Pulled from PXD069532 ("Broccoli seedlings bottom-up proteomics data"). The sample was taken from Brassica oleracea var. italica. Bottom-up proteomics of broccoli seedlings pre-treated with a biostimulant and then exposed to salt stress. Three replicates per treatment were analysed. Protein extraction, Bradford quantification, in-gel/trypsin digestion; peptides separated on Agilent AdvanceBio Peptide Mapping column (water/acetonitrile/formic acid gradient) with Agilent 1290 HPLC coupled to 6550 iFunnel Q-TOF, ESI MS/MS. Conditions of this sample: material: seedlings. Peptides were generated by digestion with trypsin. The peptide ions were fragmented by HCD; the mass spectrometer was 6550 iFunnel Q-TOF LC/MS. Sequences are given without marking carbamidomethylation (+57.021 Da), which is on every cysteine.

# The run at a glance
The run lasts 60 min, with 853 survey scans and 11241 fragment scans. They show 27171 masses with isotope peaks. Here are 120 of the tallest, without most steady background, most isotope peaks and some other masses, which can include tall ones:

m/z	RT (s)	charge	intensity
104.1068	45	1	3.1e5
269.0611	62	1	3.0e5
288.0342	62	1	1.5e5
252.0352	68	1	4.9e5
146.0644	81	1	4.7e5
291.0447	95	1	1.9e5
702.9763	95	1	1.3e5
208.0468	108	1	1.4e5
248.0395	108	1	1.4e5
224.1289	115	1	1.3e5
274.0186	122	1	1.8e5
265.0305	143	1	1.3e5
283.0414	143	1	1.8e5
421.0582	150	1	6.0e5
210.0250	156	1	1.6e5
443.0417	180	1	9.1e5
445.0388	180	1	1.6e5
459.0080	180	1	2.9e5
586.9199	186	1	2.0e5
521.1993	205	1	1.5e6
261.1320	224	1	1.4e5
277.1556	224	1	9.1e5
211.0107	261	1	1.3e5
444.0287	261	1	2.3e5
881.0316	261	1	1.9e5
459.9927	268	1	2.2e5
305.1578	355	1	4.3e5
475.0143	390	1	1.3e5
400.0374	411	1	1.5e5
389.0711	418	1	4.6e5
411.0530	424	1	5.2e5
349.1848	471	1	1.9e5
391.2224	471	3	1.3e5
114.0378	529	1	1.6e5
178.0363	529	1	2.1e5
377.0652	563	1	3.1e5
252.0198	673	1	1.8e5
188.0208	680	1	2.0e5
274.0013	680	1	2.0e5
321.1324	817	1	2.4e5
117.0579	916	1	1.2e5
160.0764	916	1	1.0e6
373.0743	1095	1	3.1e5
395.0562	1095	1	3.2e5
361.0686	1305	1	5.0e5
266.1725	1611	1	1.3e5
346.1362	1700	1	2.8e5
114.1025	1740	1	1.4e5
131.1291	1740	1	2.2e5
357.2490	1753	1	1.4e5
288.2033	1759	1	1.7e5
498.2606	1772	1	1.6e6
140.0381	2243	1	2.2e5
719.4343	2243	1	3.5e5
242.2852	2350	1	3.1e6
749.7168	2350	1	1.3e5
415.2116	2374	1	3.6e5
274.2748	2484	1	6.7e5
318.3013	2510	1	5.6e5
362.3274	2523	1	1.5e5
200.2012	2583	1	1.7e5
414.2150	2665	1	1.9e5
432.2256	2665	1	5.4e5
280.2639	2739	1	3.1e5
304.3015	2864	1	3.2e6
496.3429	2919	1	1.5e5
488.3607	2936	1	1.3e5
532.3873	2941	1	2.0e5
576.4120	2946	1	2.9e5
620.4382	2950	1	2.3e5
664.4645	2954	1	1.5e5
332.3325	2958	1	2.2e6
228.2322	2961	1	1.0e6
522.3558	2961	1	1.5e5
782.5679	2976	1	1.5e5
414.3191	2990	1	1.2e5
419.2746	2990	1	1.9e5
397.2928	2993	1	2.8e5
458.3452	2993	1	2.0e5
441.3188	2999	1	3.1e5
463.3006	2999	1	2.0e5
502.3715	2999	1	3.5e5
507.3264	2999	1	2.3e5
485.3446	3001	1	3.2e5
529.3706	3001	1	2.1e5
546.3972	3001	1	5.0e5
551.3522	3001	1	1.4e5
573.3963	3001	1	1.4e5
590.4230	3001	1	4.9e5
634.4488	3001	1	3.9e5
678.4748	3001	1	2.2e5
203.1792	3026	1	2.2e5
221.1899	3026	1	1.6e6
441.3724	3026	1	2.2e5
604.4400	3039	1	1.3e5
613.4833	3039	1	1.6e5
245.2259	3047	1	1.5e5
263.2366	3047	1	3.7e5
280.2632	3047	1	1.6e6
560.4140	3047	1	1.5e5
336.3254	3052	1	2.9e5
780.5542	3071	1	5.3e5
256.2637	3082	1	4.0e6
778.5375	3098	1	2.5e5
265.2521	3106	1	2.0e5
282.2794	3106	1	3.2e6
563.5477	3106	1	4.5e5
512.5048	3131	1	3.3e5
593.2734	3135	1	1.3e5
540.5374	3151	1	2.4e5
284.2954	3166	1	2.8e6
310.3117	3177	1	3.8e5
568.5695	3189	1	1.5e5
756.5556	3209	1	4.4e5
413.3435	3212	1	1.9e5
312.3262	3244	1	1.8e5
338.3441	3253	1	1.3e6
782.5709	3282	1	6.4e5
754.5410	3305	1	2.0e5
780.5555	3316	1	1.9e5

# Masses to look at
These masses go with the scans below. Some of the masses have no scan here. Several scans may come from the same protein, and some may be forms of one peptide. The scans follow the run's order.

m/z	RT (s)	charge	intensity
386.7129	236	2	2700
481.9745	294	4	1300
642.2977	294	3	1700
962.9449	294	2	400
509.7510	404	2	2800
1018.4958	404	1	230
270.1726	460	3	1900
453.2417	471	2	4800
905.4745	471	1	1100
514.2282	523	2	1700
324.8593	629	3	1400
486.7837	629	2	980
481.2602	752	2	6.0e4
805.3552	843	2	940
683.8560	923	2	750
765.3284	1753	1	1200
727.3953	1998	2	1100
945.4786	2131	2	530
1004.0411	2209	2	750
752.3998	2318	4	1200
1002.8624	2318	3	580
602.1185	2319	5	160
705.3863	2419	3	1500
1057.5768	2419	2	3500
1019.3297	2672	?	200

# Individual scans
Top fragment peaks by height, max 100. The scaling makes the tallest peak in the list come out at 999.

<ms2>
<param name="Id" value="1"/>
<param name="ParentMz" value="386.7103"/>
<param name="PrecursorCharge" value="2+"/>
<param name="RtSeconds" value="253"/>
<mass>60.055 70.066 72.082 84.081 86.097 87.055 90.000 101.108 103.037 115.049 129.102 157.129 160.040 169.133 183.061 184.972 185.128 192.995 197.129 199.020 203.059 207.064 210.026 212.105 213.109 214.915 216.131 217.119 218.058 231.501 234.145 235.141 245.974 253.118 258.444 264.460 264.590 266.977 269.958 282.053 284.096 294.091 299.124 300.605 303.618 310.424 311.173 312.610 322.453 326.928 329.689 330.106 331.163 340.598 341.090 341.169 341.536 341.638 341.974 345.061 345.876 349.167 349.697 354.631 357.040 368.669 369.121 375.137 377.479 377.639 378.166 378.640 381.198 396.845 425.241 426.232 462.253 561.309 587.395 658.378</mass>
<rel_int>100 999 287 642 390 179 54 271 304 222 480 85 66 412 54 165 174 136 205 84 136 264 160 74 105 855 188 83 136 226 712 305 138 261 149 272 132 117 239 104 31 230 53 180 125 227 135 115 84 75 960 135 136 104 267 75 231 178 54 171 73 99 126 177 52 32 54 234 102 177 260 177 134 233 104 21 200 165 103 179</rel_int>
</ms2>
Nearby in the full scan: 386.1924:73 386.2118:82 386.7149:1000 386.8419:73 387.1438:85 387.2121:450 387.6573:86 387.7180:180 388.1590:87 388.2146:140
Top hit: none found

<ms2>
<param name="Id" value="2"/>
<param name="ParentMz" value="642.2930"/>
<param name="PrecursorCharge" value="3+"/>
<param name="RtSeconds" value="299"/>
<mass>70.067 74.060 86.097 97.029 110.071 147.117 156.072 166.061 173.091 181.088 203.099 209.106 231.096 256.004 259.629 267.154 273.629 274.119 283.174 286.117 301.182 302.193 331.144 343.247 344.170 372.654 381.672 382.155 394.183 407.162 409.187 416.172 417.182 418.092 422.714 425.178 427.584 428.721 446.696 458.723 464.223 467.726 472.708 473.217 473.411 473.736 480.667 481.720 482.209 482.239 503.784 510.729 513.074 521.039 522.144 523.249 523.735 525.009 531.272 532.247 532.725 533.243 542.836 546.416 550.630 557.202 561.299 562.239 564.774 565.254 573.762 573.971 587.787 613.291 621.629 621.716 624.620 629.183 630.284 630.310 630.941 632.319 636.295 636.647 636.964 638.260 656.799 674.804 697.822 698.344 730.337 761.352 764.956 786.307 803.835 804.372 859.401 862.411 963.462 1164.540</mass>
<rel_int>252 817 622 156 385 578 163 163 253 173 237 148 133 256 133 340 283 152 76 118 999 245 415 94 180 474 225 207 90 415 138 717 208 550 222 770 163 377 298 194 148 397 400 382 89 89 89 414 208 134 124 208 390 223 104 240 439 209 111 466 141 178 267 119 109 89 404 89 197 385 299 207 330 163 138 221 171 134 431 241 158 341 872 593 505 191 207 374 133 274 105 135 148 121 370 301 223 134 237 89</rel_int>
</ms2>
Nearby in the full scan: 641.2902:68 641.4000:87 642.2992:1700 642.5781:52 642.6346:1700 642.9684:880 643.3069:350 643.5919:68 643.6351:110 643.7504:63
Top hit: AHEAHDTSLTTETTEPGK (99%)
Marked peaks: 70.07 is imm. P; 74.06 is y1++; 86.10 is imm. L/I; 110.07 is imm. H; 209.11 is b2; 273.63 is b5++; 301.18 is y3; 331.14 is b6++; 372.65 is b7-H2O++; 409.19 is b4; 416.17 is b8-H2O++; 422.71 is y8-H2O++; 425.18 is b8++; 472.71 is b9-H2O++; 481.72 is b9++; 482.24 is y9++; 523.25 is b10-H2O++; 531.27 is y5; 532.25 is b10++; 573.76 is b11-H2O++; 632.32 is y6; 636.30 is prec-H2O+++; 697.82 is b13++; 862.41 is y8; 963.46 is y9; 1164.54 is b11

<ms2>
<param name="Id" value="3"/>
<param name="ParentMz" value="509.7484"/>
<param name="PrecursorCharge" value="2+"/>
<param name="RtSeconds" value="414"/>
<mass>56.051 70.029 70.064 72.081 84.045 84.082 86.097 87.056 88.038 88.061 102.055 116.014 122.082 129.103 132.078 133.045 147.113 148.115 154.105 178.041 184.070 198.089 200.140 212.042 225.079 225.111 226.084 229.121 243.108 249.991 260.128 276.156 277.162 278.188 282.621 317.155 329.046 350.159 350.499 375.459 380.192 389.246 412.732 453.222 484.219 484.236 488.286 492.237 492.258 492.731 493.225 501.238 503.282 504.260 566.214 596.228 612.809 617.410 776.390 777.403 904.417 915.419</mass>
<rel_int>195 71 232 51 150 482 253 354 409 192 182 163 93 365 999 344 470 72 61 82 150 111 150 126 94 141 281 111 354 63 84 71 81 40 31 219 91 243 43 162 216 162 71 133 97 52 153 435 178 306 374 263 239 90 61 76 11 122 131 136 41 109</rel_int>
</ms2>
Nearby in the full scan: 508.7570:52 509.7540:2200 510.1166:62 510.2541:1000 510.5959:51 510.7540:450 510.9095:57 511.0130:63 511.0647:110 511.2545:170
Top hit: NQCINLEK (98%)
Marked peaks: 84.05 is imm. E-H2O; 84.08 is imm. K-NH3; 86.10 is imm. L/I; 87.06 is a1; 102.06 is imm. E; 129.10 is y1-H2O; 147.11 is y1; 148.12 is y1 M+1; 226.08 is b2-NH3; 243.11 is b2; 276.16 is y2; 380.19 is y6-NH3++; 389.25 is y3; 501.24 is prec-NH3++; 503.28 is y4; 776.39 is y6

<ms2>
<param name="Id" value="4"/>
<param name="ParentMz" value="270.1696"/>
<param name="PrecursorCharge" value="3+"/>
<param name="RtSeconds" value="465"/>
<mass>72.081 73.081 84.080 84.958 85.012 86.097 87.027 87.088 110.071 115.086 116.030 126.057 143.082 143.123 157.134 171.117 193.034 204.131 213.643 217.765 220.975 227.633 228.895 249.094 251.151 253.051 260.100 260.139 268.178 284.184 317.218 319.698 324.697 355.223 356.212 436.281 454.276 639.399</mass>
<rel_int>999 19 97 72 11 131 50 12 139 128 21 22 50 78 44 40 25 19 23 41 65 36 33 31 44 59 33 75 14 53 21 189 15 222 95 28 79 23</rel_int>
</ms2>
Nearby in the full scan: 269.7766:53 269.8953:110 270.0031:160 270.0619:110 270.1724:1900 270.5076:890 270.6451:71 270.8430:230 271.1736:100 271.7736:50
Top hit: VAALHLGK (98%)
Marked peaks: 72.08 is imm. V; 84.08 is imm. K-NH3; 86.10 is imm. L/I; 110.07 is imm. H; 115.09 is internal AA-CO; 143.08 is internal AA; 204.13 is y2; 251.15 is internal LH; 284.18 is y5++; 317.22 is y3; 319.70 is y6++; 355.22 is y7++; 454.28 is y4

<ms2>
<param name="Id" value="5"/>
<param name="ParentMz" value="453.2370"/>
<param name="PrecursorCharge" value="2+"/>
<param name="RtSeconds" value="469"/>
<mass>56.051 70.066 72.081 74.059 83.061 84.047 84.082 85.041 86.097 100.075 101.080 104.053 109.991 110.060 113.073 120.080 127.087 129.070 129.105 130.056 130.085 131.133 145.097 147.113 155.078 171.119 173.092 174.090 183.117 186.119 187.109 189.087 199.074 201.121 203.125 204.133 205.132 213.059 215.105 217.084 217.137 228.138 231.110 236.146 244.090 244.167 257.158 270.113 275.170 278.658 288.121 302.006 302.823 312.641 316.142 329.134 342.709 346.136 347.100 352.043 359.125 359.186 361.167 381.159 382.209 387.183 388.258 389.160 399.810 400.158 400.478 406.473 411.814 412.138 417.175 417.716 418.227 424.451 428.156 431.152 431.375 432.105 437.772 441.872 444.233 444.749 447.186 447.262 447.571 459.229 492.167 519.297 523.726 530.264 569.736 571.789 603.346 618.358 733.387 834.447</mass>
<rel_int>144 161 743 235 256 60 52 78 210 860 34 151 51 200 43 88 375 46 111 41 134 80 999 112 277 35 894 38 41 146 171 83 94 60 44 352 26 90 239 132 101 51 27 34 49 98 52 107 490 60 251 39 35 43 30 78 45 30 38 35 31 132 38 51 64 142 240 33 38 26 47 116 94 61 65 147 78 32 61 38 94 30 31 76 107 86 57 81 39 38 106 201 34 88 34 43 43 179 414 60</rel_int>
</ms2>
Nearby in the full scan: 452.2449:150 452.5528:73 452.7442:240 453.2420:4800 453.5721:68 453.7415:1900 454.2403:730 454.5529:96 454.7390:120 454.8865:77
Top hit: ATDVMIAGK (99%)
Marked peaks: 72.08 is imm. V; 74.06 is imm. T; 84.08 is imm. K-NH3; 86.10 is imm. L/I; 104.05 is imm. M; 130.09 is y1-NH3; 145.10 is a2; 147.11 is y1; 173.09 is b2; 186.12 is y4-NH3++; 187.11 is y2-NH3; 204.13 is y2; 257.16 is y3-H2O; 270.11 is b3-H2O; 275.17 is y3; 288.12 is b3; 387.18 is b4; 388.26 is y4; 417.72 is y8++; 444.23 is prec-H2O++; 447.19 is internal TDVM; 459.23 is internal DVMI; 519.30 is y5; 618.36 is y6; 733.39 is y7; 834.45 is y8

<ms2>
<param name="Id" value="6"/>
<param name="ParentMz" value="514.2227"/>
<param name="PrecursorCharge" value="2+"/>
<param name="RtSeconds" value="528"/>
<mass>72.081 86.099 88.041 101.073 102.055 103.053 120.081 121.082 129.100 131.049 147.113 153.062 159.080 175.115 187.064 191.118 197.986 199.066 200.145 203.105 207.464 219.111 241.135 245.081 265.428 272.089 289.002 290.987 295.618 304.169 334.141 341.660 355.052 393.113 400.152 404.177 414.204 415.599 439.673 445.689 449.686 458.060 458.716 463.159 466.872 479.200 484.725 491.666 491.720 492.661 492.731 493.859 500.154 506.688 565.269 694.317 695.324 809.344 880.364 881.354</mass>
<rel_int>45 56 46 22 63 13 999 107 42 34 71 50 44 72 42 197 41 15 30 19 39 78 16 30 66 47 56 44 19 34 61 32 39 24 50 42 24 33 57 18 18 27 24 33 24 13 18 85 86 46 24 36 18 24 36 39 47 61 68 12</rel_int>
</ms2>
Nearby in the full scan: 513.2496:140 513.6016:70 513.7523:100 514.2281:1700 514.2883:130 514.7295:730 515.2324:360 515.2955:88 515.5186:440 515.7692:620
Top hit: FADENFER (45%)
Marked peaks: 102.06 is imm. E; 120.08 is imm. F; 121.08 is imm. F M+1; 191.12 is a2; 219.11 is b2; 334.14 is b3; 565.27 is y4; 694.32 is y5; 809.34 is y6; 880.36 is y7

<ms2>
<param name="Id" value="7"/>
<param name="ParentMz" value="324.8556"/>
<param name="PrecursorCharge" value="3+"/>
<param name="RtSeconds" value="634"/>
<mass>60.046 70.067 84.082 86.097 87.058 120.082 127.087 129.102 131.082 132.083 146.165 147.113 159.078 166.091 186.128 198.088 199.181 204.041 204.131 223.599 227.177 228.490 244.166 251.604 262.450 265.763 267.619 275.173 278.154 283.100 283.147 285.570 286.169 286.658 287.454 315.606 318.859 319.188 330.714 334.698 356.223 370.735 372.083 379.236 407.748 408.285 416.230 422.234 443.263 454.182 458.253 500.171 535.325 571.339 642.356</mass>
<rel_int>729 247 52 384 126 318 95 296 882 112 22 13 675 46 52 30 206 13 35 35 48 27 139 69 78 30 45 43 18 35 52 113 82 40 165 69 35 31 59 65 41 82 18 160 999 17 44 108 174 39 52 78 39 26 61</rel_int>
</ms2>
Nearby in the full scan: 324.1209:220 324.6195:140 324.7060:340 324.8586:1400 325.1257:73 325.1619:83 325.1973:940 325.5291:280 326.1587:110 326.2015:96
Top hit: SAGPFRIPK (99%)
Marked peaks: 60.05 is imm. S; 70.07 is imm. P; 84.08 is imm. K-NH3; 86.10 is imm. L/I; 120.08 is imm. F; 129.10 is y1-H2O; 131.08 is a2; 132.08 is a2 M+1; 147.11 is y1; 159.08 is b2; 198.09 is b3-H2O; 244.17 is y2; 318.86 is prec-H2O+++; 319.19 is prec-NH3+++; 330.71 is y5++; 379.24 is y6++; 407.75 is y7++; 443.26 is y8++; 458.25 is internal GPFR

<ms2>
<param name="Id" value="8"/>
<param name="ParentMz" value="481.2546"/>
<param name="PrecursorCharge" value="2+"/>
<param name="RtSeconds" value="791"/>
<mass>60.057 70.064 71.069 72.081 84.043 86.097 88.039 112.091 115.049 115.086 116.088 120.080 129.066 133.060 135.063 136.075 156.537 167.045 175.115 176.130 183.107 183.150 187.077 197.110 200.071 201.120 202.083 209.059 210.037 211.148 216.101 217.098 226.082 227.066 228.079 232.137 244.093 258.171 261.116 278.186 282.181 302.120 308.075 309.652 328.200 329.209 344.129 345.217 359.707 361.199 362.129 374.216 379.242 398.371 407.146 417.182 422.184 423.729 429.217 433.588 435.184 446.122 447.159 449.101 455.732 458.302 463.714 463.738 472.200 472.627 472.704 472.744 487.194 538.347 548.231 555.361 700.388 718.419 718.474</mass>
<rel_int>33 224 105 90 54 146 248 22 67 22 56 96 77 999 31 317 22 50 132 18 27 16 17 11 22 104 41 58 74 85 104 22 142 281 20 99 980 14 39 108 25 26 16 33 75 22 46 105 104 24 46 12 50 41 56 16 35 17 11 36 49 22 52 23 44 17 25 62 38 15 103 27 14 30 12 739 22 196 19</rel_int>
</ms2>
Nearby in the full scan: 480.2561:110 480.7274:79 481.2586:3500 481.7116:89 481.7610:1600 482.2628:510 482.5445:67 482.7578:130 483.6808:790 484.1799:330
Top hit: no confident match

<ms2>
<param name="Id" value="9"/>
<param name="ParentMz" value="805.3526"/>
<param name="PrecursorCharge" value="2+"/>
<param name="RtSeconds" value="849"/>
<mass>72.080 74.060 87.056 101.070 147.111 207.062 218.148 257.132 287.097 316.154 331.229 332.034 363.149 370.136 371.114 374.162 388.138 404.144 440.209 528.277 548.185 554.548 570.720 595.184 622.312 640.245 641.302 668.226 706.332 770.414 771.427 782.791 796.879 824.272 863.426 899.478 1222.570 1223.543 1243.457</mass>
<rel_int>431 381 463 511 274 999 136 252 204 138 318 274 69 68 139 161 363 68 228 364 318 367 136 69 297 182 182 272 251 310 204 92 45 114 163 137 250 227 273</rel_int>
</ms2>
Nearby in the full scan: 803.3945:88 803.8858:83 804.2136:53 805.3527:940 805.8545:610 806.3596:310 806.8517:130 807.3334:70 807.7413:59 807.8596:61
Top hit: TGNDCYEPLNDLAK (90%)
Marked peaks: 74.06 is a1; 87.06 is imm. N; 147.11 is y1; 218.15 is y2; 287.10 is internal GND; 331.23 is y3; 370.14 is b4-H2O; 371.11 is b4-NH3; 388.14 is b4; 440.21 is internal PLND; 899.48 is y8; 1222.57 is y10

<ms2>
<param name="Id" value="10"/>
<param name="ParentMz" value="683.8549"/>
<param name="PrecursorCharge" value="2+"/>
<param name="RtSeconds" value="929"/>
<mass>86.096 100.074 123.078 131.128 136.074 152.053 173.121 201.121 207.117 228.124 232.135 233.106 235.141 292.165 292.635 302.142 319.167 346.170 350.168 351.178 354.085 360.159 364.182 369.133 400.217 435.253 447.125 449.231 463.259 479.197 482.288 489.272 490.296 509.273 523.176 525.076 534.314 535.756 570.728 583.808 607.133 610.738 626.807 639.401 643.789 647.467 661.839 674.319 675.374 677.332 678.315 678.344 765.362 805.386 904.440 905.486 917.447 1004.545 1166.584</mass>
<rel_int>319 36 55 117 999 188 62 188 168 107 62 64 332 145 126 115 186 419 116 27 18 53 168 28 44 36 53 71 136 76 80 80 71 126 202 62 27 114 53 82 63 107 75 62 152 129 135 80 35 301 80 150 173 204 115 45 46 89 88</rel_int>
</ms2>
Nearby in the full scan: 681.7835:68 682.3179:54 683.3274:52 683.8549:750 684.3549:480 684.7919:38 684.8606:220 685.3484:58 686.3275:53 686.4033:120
Top hit: ISYVVQGMGISGR (99%)
Marked peaks: 86.10 is imm. L/I; 136.07 is imm. Y; 201.12 is b2; 232.14 is y2; 302.14 is y3-NH3; 319.17 is y3; 346.17 is b3-H2O; 350.17 is internal SYV; 364.18 is b3; 449.23 is internal SYVV; 489.27 is y5; 677.33 is y7; 805.39 is y8; 917.45 is b9-H2O; 1166.58 is y11

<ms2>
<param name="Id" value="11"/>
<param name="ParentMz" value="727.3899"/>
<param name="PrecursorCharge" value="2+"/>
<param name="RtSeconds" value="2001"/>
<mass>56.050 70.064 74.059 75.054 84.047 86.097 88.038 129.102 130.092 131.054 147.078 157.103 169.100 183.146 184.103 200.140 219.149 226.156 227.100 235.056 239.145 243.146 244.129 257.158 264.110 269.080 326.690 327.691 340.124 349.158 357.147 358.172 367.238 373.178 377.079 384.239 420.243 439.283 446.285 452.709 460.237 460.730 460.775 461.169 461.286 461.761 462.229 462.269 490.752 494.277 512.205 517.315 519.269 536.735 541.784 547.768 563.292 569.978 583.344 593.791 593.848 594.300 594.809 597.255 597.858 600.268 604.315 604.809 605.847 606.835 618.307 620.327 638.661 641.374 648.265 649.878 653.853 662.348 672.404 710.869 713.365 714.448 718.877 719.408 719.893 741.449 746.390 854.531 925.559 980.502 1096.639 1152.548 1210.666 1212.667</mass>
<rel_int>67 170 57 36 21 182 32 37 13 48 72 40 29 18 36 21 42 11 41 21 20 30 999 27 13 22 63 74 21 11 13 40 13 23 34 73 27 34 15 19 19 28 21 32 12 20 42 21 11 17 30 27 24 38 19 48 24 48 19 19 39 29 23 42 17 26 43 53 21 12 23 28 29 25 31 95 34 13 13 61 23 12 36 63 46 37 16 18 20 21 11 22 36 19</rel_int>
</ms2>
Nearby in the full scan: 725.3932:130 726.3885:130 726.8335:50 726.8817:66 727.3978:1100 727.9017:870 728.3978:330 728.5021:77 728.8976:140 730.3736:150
Top hit: NLRPFLLAGNNPQ (95%)
Marked peaks: 70.06 is imm. P; 86.10 is imm. L/I; 147.08 is y1; 200.14 is a2; 227.10 is y2-NH3; 244.13 is y2; 358.17 is y3; 384.24 is b3; 512.21 is y5-NH3; 600.27 is y6; 605.85 is b11++; 713.37 is y7; 718.88 is prec-NH3++; 741.45 is b6; 854.53 is b7; 925.56 is b8; 1096.64 is b10; 1210.67 is b11

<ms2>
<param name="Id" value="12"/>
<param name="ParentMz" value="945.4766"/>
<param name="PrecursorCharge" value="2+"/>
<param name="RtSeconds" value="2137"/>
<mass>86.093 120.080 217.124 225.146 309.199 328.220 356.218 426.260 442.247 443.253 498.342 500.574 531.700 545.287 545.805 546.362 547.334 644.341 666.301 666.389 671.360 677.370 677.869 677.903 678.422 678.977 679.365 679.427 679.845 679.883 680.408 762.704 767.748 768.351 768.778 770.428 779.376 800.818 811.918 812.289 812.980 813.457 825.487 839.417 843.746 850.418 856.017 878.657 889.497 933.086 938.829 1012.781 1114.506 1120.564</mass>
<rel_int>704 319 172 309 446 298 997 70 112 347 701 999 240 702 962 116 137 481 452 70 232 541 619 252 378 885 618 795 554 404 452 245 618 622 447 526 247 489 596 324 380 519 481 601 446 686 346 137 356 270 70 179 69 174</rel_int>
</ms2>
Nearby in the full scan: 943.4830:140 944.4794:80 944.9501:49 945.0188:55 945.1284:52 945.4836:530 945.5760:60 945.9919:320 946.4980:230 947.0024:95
Top hit: (+42.01)-SLLSDLVNLNLSDSTEK (90%)
Marked peaks: 328.22 is a3; 356.22 is b3; 443.25 is b4; 666.30 is y6; 671.36 is b6; 770.43 is b7; 779.38 is y7; 1120.56 is y10

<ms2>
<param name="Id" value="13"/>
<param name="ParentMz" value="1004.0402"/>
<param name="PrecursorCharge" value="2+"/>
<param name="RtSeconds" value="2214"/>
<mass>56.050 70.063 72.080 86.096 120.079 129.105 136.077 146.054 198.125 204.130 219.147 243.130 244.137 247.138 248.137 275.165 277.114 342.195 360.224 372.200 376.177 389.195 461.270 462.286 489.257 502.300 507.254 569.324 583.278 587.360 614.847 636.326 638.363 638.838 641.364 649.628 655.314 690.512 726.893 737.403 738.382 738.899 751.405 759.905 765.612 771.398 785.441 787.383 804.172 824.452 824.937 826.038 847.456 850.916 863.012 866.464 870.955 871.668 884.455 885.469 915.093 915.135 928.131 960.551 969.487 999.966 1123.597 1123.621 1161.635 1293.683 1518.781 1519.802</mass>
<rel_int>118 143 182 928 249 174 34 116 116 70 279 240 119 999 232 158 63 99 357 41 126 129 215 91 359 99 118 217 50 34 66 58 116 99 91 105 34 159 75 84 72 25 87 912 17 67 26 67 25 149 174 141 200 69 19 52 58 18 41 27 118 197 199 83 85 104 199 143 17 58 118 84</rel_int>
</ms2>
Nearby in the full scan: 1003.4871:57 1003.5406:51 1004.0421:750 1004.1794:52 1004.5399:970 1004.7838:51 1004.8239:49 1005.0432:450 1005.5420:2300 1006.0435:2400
Top hit: FVIEPQGLYLPTFLNAGK (90%)
Marked peaks: 70.06 is imm. P; 72.08 is imm. V; 86.10 is imm. L/I; 120.08 is imm. F; 136.08 is imm. Y; 204.13 is y2; 219.15 is a2; 247.14 is b2; 275.17 is y3; 360.22 is b3; 502.30 is y5; 638.36 is y12-H2O++; 638.84 is y12-NH3++; 751.41 is y14-NH3++; 759.91 is y14++; 771.40 is b7; 824.45 is y15++; 847.46 is y8; 866.46 is b8-H2O; 960.55 is y9; 1123.62 is y10

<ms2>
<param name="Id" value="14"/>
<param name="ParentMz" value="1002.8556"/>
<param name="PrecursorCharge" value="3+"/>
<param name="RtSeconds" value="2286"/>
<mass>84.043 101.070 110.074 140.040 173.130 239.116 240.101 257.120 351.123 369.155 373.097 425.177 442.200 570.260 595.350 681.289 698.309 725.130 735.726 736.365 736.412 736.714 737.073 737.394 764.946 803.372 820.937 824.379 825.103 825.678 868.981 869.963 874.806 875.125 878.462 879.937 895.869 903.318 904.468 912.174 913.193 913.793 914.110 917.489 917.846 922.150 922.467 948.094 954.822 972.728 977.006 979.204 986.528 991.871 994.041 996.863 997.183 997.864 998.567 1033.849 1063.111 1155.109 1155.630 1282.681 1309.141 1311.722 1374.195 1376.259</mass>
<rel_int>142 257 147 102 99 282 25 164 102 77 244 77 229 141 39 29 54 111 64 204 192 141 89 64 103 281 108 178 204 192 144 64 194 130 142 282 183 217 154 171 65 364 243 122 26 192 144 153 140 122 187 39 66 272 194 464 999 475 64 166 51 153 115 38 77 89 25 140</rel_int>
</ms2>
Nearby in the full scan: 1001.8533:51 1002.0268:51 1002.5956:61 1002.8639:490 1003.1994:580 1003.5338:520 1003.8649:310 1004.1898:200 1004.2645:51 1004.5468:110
Top hit: QQQGQQGQQLQQVISRIYQTATHLPK (90%)
Marked peaks: 84.04 is imm. Q-NH3; 101.07 is a1; 110.07 is imm. H; 239.12 is b2-H2O; 240.10 is b2-NH3; 257.12 is b2; 425.18 is b4-NH3; 442.20 is b4; 570.26 is b5; 595.35 is y5; 681.29 is b6-NH3; 698.31 is b6; 868.98 is y15-H2O++; 874.81 is y23+++; 878.46 is y8-NH3; 917.49 is y24+++; 996.86 is prec-H2O+++; 997.18 is prec-NH3+++; 998.57 is y17++; 1155.11 is y20++; 1311.72 is y23++

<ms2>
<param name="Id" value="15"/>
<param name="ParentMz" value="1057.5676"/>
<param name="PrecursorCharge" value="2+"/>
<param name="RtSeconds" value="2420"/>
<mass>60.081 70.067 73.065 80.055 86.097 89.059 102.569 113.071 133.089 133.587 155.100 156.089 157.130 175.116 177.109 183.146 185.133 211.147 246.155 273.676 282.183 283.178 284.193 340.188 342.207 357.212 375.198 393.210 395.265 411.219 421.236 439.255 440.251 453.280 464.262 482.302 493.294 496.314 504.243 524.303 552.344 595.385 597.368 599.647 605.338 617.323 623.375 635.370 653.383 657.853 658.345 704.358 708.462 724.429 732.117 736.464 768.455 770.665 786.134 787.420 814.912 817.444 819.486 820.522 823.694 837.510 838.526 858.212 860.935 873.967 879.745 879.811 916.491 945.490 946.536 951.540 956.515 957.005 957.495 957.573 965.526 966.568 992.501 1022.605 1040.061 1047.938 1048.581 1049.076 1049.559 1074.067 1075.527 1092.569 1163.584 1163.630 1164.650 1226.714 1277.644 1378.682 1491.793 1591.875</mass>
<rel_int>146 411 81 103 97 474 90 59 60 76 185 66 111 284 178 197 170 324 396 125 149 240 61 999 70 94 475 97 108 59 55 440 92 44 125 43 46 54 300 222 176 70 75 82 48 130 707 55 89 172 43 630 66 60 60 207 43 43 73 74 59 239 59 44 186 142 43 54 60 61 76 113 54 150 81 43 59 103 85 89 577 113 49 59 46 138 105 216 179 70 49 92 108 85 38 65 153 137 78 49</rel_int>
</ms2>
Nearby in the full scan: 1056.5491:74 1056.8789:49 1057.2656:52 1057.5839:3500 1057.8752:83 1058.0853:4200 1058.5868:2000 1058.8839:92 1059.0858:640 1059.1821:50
Top hit: ALPLEVLTNAFQISLEEAR (99%)
Marked peaks: 70.07 is imm. P; 86.10 is imm. L/I; 175.12 is y1; 246.16 is y2; 282.18 is b3; 340.19 is internal PLE; 375.20 is y3; 395.27 is b4; 439.26 is internal PLEV; 496.31 is a5; 504.24 is y4; 524.30 is b5; 595.39 is a6; 617.32 is y5; 623.38 is b6; 653.38 is internal PLEVLT; 704.36 is y6; 708.46 is a7; 736.46 is b7; 787.42 is y14-NH3++; 817.44 is y7; 819.49 is b8-H2O; 837.51 is b8; 945.49 is y8; 951.54 is b9; 956.52 is y17-H2O++; 957.01 is y17-NH3++; 965.53 is y17++; 1022.61 is b10; 1048.58 is prec-H2O++; 1049.08 is prec-NH3++; 1075.53 is y9-NH3; 1092.57 is y9; 1163.58 is y10; 1277.64 is y11; 1378.68 is y12; 1491.79 is y13

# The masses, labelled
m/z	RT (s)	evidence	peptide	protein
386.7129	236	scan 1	unknown	-
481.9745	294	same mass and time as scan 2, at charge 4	AHEAHDTSLTTETTEPGK	Oleosin (A0A3P6DNC8)
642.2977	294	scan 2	AHEAHDTSLTTETTEPGK	Oleosin (A0A3P6DNC8)
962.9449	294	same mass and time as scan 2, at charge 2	AHEAHDTSLTTETTEPGK	Oleosin (A0A3P6DNC8)
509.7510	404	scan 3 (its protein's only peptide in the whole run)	NQCINLEK	Knottins-like domain-containing protein (A0A3P6D7Z6) (rests on one peptide)
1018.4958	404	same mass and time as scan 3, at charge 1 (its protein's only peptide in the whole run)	NQCINLEK	Knottins-like domain-containing protein (A0A3P6D7Z6) (rests on one peptide)
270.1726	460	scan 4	VAALHLGK	Adenosylhomocysteinase (A0A3P6G433)
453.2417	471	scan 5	ATDVMIAGK	Adenosylhomocysteinase (A0A3P6G433)
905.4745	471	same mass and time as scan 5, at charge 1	ATDVMIAGK	Adenosylhomocysteinase (A0A3P6G433)
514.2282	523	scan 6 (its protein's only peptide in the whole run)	FADENFER (only a guess)	Peptidyl-prolyl cis-trans isomerase (A0A3P6B7P7), if the peptide is right (rests on one peptide)
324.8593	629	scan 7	SAGPFRIPK	a variant or close relative of Bifunctional inhibitor/plant lipid transfer protein/seed storage helical domain-containing protein (A0A3P6GAV5)
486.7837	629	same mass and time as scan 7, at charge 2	SAGPFRIPK	a variant or close relative of Bifunctional inhibitor/plant lipid transfer protein/seed storage helical domain-containing protein (A0A3P6GAV5)
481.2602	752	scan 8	likely an ethoxylated polymer, in a series with steps of C2H4O	-
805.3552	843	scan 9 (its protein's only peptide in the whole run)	TGNDCYEPLNDLAK	Uncharacterized protein (A0A3P6FFK6) (rests on one peptide)
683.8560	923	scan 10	ISYVVQGMGISGR	11S globulin (A0A3P6F8X0)
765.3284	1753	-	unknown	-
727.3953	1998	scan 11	NLRPFLLAGNNPQ	11S globulin (A0A3P6F2H2)
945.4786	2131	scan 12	(+42.01)-SLLSDLVNLNLSDSTEK	glutamine synthetase (A0A3P6FFM4)
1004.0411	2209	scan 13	FVIEPQGLYLPTFLNAGK	11S globulin (A0A3P6F2H2)
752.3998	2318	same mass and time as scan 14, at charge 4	QQQGQQGQQLQQVISRIYQTATHLPK	Bifunctional inhibitor/plant lipid transfer protein/seed storage helical domain-containing protein (A0A3P6GAV5)
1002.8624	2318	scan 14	QQQGQQGQQLQQVISRIYQTATHLPK	Bifunctional inhibitor/plant lipid transfer protein/seed storage helical domain-containing protein (A0A3P6GAV5)
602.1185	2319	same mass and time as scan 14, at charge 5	QQQGQQGQQLQQVISRIYQTATHLPK	Bifunctional inhibitor/plant lipid transfer protein/seed storage helical domain-containing protein (A0A3P6GAV5)
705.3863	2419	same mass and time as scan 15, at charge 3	ALPLEVLTNAFQISLEEAR	11S globulin (A0A3P6F8X0)
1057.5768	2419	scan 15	ALPLEVLTNAFQISLEEAR	11S globulin (A0A3P6F8X0)
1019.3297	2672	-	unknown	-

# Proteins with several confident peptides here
- Scans 4 and 5: 2 peptides of Adenosylhomocysteinase (BOLC8T47600H, A0A3P6G433). These scans cover residues 255-263 and 447-454 of its 485 residues.
- Scans 7 and 14: 2 peptides of Bifunctional inhibitor/plant lipid transfer protein/seed storage helical domain-containing protein (BOLC1T03708H, A0A3P6GAV5) or of its close relatives.
- Scans 10 and 15: 2 peptides of 11S globulin (BOLC1T01059H, A0A3P6F8X0). These scans cover residues 96-108 and 444-462 of its 490 residues.
- Scans 11 and 13: 2 peptides of 11S globulin (BOLC5T29001H, A0A3P6F2H2). These scans cover residues 70-87 and 187-199 of its 465 residues.